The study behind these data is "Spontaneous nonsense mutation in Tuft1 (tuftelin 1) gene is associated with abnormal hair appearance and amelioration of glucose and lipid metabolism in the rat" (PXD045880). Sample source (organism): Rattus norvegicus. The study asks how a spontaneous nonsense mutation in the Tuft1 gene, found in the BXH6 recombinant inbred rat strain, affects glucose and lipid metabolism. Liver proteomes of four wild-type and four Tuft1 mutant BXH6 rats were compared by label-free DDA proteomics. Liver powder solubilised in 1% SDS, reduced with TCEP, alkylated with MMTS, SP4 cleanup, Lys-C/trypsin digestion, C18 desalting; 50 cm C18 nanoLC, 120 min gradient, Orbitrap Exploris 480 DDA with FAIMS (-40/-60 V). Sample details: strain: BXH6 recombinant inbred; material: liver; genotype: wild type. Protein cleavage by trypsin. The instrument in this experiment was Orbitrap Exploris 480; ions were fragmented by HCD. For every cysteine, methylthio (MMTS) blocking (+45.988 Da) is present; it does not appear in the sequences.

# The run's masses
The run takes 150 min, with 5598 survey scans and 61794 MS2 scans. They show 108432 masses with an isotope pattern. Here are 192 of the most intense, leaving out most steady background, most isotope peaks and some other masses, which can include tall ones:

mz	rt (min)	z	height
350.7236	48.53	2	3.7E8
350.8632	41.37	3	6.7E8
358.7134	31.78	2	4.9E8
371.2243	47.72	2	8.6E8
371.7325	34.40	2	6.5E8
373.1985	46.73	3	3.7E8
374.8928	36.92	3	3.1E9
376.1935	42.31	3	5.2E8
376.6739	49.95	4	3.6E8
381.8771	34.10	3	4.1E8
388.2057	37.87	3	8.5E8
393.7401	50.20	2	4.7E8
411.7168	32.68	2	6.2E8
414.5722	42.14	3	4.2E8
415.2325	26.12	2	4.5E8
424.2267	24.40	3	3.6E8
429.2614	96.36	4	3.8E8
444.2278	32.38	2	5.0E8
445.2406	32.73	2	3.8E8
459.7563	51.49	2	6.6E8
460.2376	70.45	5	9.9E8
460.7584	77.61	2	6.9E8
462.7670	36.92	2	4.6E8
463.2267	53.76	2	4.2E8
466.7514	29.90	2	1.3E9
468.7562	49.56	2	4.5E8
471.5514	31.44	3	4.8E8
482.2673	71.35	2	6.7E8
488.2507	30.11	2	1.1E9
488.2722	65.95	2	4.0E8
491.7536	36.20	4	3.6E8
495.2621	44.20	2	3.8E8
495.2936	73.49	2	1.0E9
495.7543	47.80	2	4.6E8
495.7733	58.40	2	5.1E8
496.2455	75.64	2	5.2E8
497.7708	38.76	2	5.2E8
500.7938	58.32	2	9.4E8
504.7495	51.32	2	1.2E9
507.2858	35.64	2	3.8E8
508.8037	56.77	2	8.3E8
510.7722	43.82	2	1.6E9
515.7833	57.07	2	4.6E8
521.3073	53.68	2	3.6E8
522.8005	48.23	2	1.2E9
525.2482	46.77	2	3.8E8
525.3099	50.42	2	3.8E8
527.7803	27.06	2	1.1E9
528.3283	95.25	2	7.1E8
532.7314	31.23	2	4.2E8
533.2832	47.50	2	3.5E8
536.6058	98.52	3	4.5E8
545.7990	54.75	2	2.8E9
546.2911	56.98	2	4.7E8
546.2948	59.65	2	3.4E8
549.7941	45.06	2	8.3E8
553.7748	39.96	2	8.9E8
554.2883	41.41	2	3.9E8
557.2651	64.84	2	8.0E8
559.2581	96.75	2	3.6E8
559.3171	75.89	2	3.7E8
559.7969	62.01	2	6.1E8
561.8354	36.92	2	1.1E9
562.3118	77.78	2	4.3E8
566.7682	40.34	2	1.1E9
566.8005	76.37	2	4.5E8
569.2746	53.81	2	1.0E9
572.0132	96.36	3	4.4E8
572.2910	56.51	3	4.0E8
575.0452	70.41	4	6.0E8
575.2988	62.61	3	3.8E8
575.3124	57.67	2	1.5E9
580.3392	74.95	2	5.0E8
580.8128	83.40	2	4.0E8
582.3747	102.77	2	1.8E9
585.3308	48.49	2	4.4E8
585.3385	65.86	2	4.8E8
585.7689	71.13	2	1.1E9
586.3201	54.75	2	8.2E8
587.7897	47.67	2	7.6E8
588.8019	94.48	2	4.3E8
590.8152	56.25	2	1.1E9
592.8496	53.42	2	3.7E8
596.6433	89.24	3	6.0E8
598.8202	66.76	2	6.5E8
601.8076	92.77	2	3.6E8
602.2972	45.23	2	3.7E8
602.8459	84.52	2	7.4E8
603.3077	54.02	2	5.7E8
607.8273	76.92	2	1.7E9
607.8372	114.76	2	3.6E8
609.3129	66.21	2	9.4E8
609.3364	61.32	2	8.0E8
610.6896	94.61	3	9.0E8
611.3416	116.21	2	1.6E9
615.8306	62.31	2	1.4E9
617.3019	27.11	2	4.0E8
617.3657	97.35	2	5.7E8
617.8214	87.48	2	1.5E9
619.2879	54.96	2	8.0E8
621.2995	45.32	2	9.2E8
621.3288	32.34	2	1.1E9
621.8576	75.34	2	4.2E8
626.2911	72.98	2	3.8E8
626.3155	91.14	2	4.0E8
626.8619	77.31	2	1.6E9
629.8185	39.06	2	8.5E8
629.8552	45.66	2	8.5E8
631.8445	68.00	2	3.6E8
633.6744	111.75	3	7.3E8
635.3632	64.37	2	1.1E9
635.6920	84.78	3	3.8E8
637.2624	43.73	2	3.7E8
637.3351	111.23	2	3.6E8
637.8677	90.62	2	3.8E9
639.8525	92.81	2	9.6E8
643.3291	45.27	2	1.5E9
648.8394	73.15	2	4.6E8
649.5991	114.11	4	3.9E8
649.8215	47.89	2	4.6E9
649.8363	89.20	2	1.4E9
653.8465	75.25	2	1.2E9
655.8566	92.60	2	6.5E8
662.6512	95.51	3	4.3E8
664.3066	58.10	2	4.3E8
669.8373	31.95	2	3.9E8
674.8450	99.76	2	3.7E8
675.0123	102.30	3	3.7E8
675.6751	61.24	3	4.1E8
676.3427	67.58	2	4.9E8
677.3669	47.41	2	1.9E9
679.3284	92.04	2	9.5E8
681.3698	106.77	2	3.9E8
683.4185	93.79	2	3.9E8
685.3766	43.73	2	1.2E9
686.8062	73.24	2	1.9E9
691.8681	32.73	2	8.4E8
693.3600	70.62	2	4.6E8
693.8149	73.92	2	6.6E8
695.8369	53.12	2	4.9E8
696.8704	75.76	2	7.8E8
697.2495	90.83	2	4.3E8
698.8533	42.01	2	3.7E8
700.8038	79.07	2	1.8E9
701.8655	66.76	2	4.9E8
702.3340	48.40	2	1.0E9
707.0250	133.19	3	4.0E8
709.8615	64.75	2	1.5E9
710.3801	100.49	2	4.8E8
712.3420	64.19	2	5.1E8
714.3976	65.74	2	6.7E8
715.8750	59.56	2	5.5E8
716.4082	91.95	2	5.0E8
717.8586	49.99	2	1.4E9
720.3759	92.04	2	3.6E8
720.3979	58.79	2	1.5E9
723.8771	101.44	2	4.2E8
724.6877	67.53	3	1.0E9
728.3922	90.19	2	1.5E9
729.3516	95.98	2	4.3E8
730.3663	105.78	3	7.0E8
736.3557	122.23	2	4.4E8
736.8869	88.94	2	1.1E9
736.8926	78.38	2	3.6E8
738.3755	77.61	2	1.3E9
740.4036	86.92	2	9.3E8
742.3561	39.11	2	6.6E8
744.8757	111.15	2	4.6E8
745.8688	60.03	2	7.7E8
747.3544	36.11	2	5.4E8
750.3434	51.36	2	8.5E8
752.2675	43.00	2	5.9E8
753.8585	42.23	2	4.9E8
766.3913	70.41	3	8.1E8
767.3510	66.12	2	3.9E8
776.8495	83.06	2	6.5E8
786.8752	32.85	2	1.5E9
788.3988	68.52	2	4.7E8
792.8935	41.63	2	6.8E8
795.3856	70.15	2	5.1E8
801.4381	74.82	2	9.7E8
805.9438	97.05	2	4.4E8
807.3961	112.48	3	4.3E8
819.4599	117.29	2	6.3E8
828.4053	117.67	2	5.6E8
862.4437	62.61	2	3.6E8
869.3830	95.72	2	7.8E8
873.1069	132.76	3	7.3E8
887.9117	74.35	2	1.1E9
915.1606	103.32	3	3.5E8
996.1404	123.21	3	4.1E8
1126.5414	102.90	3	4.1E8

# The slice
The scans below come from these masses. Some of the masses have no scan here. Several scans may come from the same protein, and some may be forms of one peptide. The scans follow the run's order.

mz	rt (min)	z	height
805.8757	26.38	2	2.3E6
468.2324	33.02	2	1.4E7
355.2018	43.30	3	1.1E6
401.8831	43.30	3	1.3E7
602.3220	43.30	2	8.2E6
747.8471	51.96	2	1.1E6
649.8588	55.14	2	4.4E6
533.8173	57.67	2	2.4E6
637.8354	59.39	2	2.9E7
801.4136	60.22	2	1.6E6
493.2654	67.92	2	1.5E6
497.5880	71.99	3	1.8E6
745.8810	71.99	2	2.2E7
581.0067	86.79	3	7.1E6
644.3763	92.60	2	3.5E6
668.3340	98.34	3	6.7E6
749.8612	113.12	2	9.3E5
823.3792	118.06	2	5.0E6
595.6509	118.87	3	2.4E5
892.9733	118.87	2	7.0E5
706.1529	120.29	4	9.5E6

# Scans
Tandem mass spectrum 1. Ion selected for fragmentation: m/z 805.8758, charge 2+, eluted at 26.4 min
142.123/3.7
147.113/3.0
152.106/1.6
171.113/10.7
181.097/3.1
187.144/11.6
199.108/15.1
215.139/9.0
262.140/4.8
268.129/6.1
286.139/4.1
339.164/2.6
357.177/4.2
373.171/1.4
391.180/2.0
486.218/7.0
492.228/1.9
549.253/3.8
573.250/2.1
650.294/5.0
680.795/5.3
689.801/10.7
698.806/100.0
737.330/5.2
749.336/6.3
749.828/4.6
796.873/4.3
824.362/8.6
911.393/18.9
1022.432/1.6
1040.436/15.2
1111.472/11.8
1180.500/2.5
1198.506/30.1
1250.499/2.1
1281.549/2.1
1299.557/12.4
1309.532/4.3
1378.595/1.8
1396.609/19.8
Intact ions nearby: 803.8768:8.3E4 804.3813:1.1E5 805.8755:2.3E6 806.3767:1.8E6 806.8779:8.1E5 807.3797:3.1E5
Peak labels: 147.113: y1 +K; 262.140: y2 +D; 391.180: y3 +E; 492.228: y4 +T; 549.253: y5 +G; 650.294: y6 +T; 737.330: y7 +S; 824.362: y8 +S; 911.393: y9 +S; 1040.436: y10 +E; 1111.472: y11 +A; 1198.506: y12 +S; 1299.557: y13 +T; 1396.609: y14 +P; 698.806: y14(2+); 749.336: y15(2+) +T; 215.139: b2 +LT; 373.171: y3-18; 1022.432: y10-18; 1180.500: y12-18; 1281.549: y13-18; 1378.595: y14-18; 689.801: y14-18(2+); 187.144: a2; 796.873: prec-18(2+); 171.113: int(TP-28); 181.097: int(TP-18); 199.108: int(TP); 268.129: int(PTS-18); 286.139: int(PTS); 357.177: int(PTSA); 486.218: int(PTSAE); 573.250: int(PTSAES)
Putative IDs:
1. LTPTSAESSSTGTEDK | firm
From: Sequestosome-1 (Sqstm1, O08623)

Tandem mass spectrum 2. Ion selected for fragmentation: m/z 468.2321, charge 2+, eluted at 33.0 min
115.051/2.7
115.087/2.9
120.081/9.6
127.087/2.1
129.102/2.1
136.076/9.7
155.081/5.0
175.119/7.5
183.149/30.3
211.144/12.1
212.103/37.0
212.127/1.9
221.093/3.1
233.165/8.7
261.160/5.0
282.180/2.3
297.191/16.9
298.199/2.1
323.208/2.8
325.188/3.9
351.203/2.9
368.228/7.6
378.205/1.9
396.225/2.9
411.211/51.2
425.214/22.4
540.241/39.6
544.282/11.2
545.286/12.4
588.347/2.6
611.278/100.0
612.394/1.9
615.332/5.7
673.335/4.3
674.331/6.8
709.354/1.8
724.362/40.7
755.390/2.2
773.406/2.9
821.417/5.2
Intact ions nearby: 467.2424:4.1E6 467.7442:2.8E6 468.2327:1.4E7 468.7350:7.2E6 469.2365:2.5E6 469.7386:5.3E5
Peak labels: 175.119: y1 +R; 425.214: y3 +SY; 540.241: y4 +D; 611.278: y5 +A; 724.362: y6 +L; 821.417: y7 +P; 411.211: y7(2+); 115.051: b2 +GG; 212.103: b3 +P; 325.188: b4 +L; 396.225: b5 +A; 297.191: a4; 368.228: a5; 127.087: int(GP-28); 155.081: int(GP); 183.149: int(PL-28); 211.144: int(PL); 282.180: int(PLA); 136.076: imm(Y)
Putative IDs:
1. GGPLADSYR | firm
From: Carbonic anhydrase 1 (Ca1, B0BNN3)

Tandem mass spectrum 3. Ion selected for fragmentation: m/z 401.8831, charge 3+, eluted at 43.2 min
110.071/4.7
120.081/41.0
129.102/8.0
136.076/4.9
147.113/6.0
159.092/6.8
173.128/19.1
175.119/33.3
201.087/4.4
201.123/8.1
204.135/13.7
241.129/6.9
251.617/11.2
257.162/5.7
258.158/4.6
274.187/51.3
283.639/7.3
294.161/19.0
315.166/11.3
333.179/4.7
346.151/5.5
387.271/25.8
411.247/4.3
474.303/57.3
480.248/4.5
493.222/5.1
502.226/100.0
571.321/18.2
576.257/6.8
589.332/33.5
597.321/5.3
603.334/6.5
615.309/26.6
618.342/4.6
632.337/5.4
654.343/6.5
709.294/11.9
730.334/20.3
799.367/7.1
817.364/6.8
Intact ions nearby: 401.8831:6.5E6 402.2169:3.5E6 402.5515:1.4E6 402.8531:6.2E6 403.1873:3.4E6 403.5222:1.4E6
Peak labels: 175.119: y1 +R; 274.187: y2 +V; 387.271: y3 +L; 474.303: y4 +S; 589.332: y5 +D; 258.158: b2 +TR; 502.226: b4 +ED; 251.617: b4(2+); 615.309: b5 +L; 730.334: b6 +D; 817.364: b7 +S; 257.162: y2-17; 571.321: y5-18; 241.129: b2-17; 173.128: int(SL-28); 201.123: int(SL)
Putative IDs:
1. TREDLDSLVR | firm
From: L-xylulose reductase (Dcxr, Q920P0)

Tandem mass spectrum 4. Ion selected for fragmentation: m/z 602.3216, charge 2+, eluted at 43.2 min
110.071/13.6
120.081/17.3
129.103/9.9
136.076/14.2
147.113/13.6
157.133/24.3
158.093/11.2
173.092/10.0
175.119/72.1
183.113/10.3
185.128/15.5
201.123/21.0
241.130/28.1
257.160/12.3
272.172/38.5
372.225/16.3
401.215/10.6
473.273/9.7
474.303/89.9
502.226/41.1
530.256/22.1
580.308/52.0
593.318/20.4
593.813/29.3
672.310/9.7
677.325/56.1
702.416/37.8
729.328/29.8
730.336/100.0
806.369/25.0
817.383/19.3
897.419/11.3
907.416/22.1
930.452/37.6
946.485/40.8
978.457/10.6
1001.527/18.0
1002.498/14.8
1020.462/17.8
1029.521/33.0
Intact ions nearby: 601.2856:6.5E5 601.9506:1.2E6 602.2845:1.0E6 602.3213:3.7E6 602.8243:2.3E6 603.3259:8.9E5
Same neutral mass as scan 3, in a different charge state and at about the same time. The peaks in common include scan 3's b4, b6, y1 and y4.
Peak labels: 175.119: y1 +R; 474.303: y4 +SLV; 702.416: y6 +LD; 946.485: y8 +ED; 502.226: b4; 730.336: b6 +LD; 930.452: b8 +SL; 1029.521: b9 +V; 158.093: y1-17; 257.160: y2-17; 241.130: b2-17; 1001.527: a9; 593.318: prec-18(2+); 593.813: prec-17(2+); 183.113: int(SL-18); 201.123: int(SL)
Putative IDs:
1. TREDLDSLVR | firm
From: L-xylulose reductase (Dcxr, Q920P0)

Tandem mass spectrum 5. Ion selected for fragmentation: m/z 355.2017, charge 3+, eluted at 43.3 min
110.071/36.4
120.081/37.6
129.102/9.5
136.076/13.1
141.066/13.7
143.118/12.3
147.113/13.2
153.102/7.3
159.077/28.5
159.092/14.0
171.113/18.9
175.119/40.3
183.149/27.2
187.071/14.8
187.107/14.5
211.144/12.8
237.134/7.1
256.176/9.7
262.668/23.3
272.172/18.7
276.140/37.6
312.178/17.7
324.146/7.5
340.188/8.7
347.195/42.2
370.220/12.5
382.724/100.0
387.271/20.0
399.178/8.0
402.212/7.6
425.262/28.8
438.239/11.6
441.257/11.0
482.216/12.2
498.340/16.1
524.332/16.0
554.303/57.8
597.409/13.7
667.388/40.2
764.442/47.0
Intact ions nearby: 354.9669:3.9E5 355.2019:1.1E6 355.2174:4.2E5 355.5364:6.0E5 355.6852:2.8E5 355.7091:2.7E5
Peak labels: 175.119: y1 +R; 312.178: y2 +H; 425.262: y3 +L; 554.303: y4 +E; 667.388: y5 +L; 764.442: y6 +P; 382.724: y6(2+); 171.113: b2 +LG; 438.239: y7-18(2+); 153.102: b2-18; 143.118: a2; 159.077: int(GE-28); 183.149: int(PL-28); 187.071: int(GE); 211.144: int(PL); 340.188: int(EPL); 110.071: imm(H)
Putative IDs:
1. LGEPLELHR | firm
From: Macrophage-expressed gene 1 protein (Mpeg1, A0A8I6AL73)

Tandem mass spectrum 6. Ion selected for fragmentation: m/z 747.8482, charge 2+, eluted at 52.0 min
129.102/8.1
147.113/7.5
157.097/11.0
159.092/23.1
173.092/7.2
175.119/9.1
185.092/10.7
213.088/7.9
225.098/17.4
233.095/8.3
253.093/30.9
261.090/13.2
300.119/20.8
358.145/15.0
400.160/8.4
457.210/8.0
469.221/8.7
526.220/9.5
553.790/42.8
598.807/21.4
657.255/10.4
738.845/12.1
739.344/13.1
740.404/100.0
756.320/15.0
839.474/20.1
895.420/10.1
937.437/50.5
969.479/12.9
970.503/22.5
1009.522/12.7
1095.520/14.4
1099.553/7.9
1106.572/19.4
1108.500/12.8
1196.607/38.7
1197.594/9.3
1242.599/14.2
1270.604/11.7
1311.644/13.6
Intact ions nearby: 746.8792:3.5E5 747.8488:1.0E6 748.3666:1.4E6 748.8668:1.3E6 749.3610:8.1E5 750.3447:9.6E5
Peak labels: 175.119: y1 +R; 969.479: y9; 1270.604: y12 +DSV; 225.098: b2 +SH; 526.220: b5 +DSV; 738.845: prec-18(2+); 739.344: prec-17(2+)
Putative IDs:
1. SHDSVYFLGGAEGR | tentative
From: Pleckstrin homology-like domain, family B, member 2 (Phldb2, D4A779), if the peptide is right

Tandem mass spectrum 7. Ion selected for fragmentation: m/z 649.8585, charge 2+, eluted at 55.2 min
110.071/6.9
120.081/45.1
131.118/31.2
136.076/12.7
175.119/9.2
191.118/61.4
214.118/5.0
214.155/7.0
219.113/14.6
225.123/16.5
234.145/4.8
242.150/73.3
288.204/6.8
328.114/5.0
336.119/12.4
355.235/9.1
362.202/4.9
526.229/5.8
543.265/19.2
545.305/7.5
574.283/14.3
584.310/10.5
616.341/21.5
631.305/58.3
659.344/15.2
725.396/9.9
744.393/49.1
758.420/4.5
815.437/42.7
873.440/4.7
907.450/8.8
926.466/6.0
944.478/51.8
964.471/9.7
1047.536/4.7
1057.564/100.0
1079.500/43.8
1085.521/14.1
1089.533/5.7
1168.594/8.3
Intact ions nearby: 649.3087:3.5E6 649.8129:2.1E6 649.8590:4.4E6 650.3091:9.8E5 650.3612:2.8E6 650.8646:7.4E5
Peak labels: 175.119: y1 +R; 288.204: y2 +L; 545.305: y4 +QE; 616.341: y5 +A; 744.393: y6 +Q; 815.437: y7 +A; 944.478: y8 +E; 1057.564: y9 +L; 242.150: b2 +LQ; 355.235: b3 +L; 926.466: y8-18; 1168.594: y10-17; 584.310: y10-18(2+); 225.123: b2-17; 214.155: a2
Putative IDs:
1. LQLEAQAQELR | firm
From: Small ribosomal subunit protein mS26 (Mrps26, Q9EPJ3)

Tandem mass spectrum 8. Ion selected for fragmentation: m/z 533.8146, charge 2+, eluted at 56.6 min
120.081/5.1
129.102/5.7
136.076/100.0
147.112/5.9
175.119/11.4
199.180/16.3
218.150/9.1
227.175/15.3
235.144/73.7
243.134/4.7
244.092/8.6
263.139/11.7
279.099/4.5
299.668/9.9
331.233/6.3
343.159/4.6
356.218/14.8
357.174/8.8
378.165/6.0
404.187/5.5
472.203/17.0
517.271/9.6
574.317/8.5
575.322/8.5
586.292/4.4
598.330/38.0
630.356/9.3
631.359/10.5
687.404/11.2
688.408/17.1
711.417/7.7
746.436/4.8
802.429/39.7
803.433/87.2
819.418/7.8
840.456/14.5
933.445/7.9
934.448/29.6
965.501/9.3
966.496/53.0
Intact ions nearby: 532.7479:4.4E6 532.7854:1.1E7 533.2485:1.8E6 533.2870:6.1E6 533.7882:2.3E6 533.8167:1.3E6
Peak labels: 175.119: y1 +R; 598.330: y5; 299.668: y5(2+); 711.417: y6 +I; 840.456: y7 +E; 227.175: b2 +LL; 356.218: b3 +E; 199.180: a2
Putative IDs:
1. LLEIPPQTR | firm
From: Lysophosphatidic acid phosphatase type 6 (Acp6, F6Q1U6)

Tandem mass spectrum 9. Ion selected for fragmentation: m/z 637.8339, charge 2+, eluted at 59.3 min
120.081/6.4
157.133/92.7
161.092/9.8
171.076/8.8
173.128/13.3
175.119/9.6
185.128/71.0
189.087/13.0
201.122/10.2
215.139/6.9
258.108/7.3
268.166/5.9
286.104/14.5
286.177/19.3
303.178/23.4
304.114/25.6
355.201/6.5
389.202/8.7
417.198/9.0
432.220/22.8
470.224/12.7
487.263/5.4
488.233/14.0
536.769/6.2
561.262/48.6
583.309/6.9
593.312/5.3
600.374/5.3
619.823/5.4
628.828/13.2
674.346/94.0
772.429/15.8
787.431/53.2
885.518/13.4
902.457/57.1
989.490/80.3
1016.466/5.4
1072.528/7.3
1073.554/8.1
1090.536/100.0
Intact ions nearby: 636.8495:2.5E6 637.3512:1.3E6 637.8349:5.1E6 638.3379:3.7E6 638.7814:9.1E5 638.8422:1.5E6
Peak labels: 175.119: y1 +R; 303.178: y2 +Q; 432.220: y3 +E; 561.262: y4 +E; 674.346: y5 +L; 787.431: y6 +I; 902.457: y7 +D; 989.490: y8 +S; 1090.536: y9 +T; 185.128: b2 +AL; 286.177: b3 +T; 488.233: b5 +SD; 1072.528: y9-18; 536.769: y9-18(2+); 593.312: y10-18(2+); 268.166: b3-18; 355.201: b4-18; 470.224: b5-18; 583.309: b6-18; 157.133: a2; 628.828: prec-18(2+); 161.092: int(TS-28); 171.076: int(TS-18); 189.087: int(TS); 215.139: int(LT); 258.108: int(EQ); 286.104: int(TSD-18); 304.114: int(TSD); 417.198: int(LTSD)
Putative IDs:
1. ALTSDILEEQR | firm
From: Ribosyldihydronicotinamide dehydrogenase [quinone] (Nqo2, Q6AY80)

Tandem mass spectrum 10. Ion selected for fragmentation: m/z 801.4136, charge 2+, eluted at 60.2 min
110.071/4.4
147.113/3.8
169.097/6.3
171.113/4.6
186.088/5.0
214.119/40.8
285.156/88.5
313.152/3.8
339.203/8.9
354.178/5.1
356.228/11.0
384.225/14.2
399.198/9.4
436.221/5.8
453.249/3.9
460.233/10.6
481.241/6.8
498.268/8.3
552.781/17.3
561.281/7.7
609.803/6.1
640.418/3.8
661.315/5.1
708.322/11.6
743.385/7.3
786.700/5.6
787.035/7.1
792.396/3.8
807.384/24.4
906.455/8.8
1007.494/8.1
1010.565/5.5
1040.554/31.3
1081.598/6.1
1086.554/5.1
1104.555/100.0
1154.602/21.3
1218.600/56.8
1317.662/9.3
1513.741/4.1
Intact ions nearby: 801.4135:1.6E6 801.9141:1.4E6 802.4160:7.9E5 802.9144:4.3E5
Peak labels: 460.233: y4; 561.281: y5 +T; 708.322: y6 +M[Oxidation]; 807.384: y7 +V; 906.455: y8 +V; 1007.494: y9 +T; 1104.555: y10 +P; 552.781: y10(2+); 1218.600: y11 +N; 609.803: y11(2+); 1317.662: y12 +V; 214.119: b2 +VN; 285.156: b3 +A; 384.225: b4 +V; 498.268: b5 +N; 743.385: y7-64; 1040.554: y10-64; 1154.602: y11-64; 481.241: b5-17; 356.228: a4; 171.113: int(AV); 186.088: int(NA); 313.152: int(NPT); 399.198: int(NAVN)
Putative IDs:
1. VNAVNPTVVM[Oxidation]TPMGR | firm
From: L-xylulose reductase (Dcxr, Q920P0)

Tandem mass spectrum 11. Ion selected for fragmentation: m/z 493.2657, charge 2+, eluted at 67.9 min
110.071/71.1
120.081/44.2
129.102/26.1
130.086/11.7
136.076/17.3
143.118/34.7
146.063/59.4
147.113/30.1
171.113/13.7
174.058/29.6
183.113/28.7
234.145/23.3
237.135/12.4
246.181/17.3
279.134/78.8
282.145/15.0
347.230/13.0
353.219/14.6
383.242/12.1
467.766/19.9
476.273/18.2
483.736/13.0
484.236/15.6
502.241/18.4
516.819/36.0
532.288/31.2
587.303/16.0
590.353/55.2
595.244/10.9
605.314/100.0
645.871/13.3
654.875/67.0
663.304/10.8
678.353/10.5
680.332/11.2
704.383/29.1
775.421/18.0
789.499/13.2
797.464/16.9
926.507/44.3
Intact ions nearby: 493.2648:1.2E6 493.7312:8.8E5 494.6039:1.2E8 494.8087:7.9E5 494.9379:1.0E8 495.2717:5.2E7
Peak labels: 147.113: y1 +K; 234.145: y2 +S; 347.230: y3 +L; 476.273: y4 +E; 605.314: y5 +E; 704.383: y6 +V; 775.421: y7 +A; 282.145: b3 +[Gln->pyro-Glu]-QVA; 129.102: y1-18; 130.086: y1-17; 587.303: y5-18; 183.113: a2
Putative IDs:
1. [Gln->pyro-Glu]-QVAVEELSK | firm
From: Ribosyldihydronicotinamide dehydrogenase [quinone] (Nqo2, Q6AY80)

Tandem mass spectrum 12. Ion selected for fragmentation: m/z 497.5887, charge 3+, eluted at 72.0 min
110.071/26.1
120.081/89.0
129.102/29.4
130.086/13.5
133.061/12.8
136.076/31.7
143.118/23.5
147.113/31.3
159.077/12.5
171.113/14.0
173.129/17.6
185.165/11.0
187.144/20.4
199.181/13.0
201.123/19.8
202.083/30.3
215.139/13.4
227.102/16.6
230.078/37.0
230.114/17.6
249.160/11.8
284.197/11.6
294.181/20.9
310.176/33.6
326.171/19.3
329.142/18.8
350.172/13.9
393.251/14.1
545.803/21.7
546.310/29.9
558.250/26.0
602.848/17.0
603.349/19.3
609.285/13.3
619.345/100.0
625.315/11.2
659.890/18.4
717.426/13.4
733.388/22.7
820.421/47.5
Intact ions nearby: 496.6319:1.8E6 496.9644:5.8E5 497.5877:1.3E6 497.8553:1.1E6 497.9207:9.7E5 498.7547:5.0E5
Peak labels: 147.113: y1 +K; 294.181: y2 +F; 393.251: y3 +V; 619.345: y5 +PE; 310.176: y5(2+); 733.388: y6 +N; 820.421: y7 +S; 230.078: b2 +ND; 329.142: b3 +V; 558.250: b6 +TGA; 129.102: y1-18; 130.086: y1-17; 202.083: a2; 159.077: int(TG); 173.129: int(VT-28); 201.123: int(VT); 227.102: int(PE); 230.114: int(TGA); 326.171: int(PEV); 120.081: imm(F)
Putative IDs:
1. NDVTGALSNPEVFK | firm
From: Ribosyldihydronicotinamide dehydrogenase [quinone] (Nqo2, Q6AY80)

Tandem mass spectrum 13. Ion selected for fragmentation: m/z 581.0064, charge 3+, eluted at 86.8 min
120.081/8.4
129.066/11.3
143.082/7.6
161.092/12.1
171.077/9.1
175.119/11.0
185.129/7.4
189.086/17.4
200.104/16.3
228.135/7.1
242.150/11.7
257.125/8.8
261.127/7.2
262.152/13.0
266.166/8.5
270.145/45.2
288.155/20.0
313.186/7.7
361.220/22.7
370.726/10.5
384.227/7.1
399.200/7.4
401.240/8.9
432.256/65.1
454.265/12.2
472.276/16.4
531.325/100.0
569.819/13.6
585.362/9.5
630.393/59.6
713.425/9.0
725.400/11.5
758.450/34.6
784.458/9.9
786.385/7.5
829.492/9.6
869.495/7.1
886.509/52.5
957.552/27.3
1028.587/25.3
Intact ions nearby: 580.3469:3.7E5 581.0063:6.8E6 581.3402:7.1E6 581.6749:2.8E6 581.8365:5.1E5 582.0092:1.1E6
Peak labels: 175.119: y1 +R; 262.152: y2 +S; 361.220: y3 +V; 432.256: y4 +A; 531.325: y5 +V; 266.166: y5(2+); 630.393: y6 +V; 758.450: y7 +Q; 829.492: y8 +A; 886.509: y9 +G; 957.552: y10 +A; 1028.587: y11 +A; 189.086: b2 +ST; 288.155: b3 +V; 401.240: b4 +L; 472.276: b5 +A; 585.362: b6 +L; 713.425: b7 +Q; 784.458: b8 +A; 370.726: y7-18(2+); 869.495: y9-17; 569.819: y12-18(2+); 171.077: b2-18; 270.145: b3-18; 454.265: b5-18; 161.092: a2; 129.066: int(AG); 143.082: int(AA); 185.129: int(LA); 200.104: int(QA); 228.135: int(QV); 242.150: int(LQ); 257.125: int(GAQ); 313.186: int(ALQ); 384.227: int(ALQA)
Putative IDs:
1. STVLALQAAGAQVVAVSR | firm
From: L-xylulose reductase (Dcxr, Q920P0)

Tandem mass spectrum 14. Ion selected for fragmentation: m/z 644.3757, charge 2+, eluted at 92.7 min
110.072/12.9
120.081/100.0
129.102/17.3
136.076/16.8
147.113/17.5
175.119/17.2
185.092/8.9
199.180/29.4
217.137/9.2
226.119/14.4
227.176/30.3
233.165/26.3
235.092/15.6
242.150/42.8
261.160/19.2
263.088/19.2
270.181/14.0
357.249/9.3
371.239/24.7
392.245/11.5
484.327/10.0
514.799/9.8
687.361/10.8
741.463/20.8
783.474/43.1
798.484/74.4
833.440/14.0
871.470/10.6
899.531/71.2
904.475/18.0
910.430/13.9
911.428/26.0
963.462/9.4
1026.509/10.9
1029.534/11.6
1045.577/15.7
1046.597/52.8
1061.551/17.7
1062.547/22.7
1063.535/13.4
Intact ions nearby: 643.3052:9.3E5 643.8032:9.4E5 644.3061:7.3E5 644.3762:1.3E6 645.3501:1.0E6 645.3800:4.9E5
Peak labels: 175.119: y1 +R; 371.239: y3 +PV; 484.327: y4 +L; 741.463: y7 +GSL; 798.484: y8 +G; 899.531: y9 +T; 1046.597: y10 +F; 242.150: b3 +AGI; 514.799: y10-18(2+); 199.180: int(LL-28); 227.176: int(LL); 233.165: int(IF-28); 261.160: int(IF); 120.081: imm(F)
Putative IDs:
1. AGIFTGGSLLPVR | firm
From: Macrophage-expressed gene 1 protein (Mpeg1, A0A8I6AL73)

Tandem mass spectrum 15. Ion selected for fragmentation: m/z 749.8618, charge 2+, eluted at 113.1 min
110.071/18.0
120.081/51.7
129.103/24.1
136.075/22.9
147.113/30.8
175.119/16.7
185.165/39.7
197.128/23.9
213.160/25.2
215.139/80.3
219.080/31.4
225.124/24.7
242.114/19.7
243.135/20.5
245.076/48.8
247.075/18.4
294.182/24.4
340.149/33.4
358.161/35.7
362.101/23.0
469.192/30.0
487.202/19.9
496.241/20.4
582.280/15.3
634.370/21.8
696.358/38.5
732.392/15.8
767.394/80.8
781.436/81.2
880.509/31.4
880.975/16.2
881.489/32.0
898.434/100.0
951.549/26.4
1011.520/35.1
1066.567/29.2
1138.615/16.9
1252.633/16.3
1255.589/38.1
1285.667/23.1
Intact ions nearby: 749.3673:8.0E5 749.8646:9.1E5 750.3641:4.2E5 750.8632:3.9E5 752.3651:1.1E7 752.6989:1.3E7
Peak labels: 175.119: y1 +R; 634.370: y5; 781.436: y6 +F; 880.509: y7 +V; 951.549: y8 +A; 1066.567: y9 +D; 1252.633: y11 +DA; 247.075: b2 +DM; 362.101: b3 +D; 219.080: a2; 120.081: imm(F)
Putative IDs:
1. DMDADAVFAFQLR | good
From: 3'-phosphoadenosine 5'-phosphosulfate synthase 2 (Papss2, F7FL77)
Probably co-isolated: ELDELMASLSDFK [z=2] - 147.113: y1; 243.135: b2; 294.182: y2; 358.161: b3; 487.202: b4; 496.241: y4; 696.358: y6; 767.394: y7; 898.434: y8; 1011.520: y9; 1255.589: y11

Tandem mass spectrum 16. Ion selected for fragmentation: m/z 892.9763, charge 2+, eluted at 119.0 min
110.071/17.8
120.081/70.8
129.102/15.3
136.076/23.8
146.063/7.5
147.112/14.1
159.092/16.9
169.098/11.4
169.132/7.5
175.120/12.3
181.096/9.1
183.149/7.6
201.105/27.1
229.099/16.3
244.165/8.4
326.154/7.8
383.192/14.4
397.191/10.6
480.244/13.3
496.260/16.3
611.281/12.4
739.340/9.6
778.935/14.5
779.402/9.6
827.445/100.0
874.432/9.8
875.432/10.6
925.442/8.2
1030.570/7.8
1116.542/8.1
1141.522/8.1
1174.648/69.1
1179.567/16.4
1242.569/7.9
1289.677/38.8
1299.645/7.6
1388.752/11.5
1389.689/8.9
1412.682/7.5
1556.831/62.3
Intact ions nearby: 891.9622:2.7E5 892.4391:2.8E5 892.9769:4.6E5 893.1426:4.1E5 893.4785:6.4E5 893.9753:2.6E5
Peak labels: 175.120: y1 +R; 1174.648: y10; 1289.677: y11 +D; 1388.752: y12 +V; 1556.831: y14 +PA; 827.445: y15(2+) +P; 229.099: b2 +MP; 326.154: b3 +P; 397.191: b4 +A; 496.260: b5 +V; 611.281: b6 +D; 201.105: a2; 169.098: int(PA); 383.192: int(PAVD); 480.244: int(PPAVD); 120.081: imm(F)
Putative IDs:
1. MPPAVDPAELFVLTER | good
From: Small ribosomal subunit protein mS26 (Mrps26, Q9EPJ3)

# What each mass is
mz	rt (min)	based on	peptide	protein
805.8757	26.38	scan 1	LTPTSAESSSTGTEDK	Sqstm1
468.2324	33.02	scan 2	GGPLADSYR	Ca1
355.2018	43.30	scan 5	LGEPLELHR	Mpeg1
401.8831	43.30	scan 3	TREDLDSLVR	Dcxr
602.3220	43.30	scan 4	TREDLDSLVR	Dcxr
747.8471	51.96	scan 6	SHDSVYFLGGAEGR (uncertain)	Phldb2, if the peptide is right
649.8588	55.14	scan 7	LQLEAQAQELR	Mrps26
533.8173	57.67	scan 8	LLEIPPQTR	Acp6
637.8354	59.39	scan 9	ALTSDILEEQR	Nqo2
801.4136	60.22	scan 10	VNAVNPTVVM[Oxidation]TPMGR	Dcxr
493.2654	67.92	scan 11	[Gln->pyro-Glu]-QVAVEELSK	Nqo2
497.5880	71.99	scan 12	NDVTGALSNPEVFK	Nqo2
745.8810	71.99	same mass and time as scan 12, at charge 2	NDVTGALSNPEVFK	Nqo2
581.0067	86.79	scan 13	STVLALQAAGAQVVAVSR	Dcxr
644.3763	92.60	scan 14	AGIFTGGSLLPVR	Mpeg1
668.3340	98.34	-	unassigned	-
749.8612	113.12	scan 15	DMDADAVFAFQLR	Papss2
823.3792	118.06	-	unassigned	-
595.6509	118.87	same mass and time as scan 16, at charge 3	MPPAVDPAELFVLTER	Mrps26
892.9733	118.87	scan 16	MPPAVDPAELFVLTER	Mrps26
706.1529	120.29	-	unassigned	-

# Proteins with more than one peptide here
- Scans 3, 4, 10 and 13: 3 peptides of L-xylulose reductase (Dcxr, Q920P0). These scans cover residues 22-49 and 174-188 of its 244 residues.
- Scans 5 and 14: 2 peptides of Macrophage-expressed gene 1 protein (Mpeg1, A0A8I6AL73). These scans cover residues 584-596 and 636-644 of its 721 residues.
- Scans 7 and 16: 2 peptides of Small ribosomal subunit protein mS26 (Mrps26, Q9EPJ3). These scans cover residues 44-59 and 124-134 of its 200 residues.
- Scans 9, 11 and 12: 3 peptides of Ribosyldihydronicotinamide dehydrogenase [quinone] (Nqo2, Q6AY80). These scans cover residues 24-32, 54-67 and 80-90 of its 231 residues.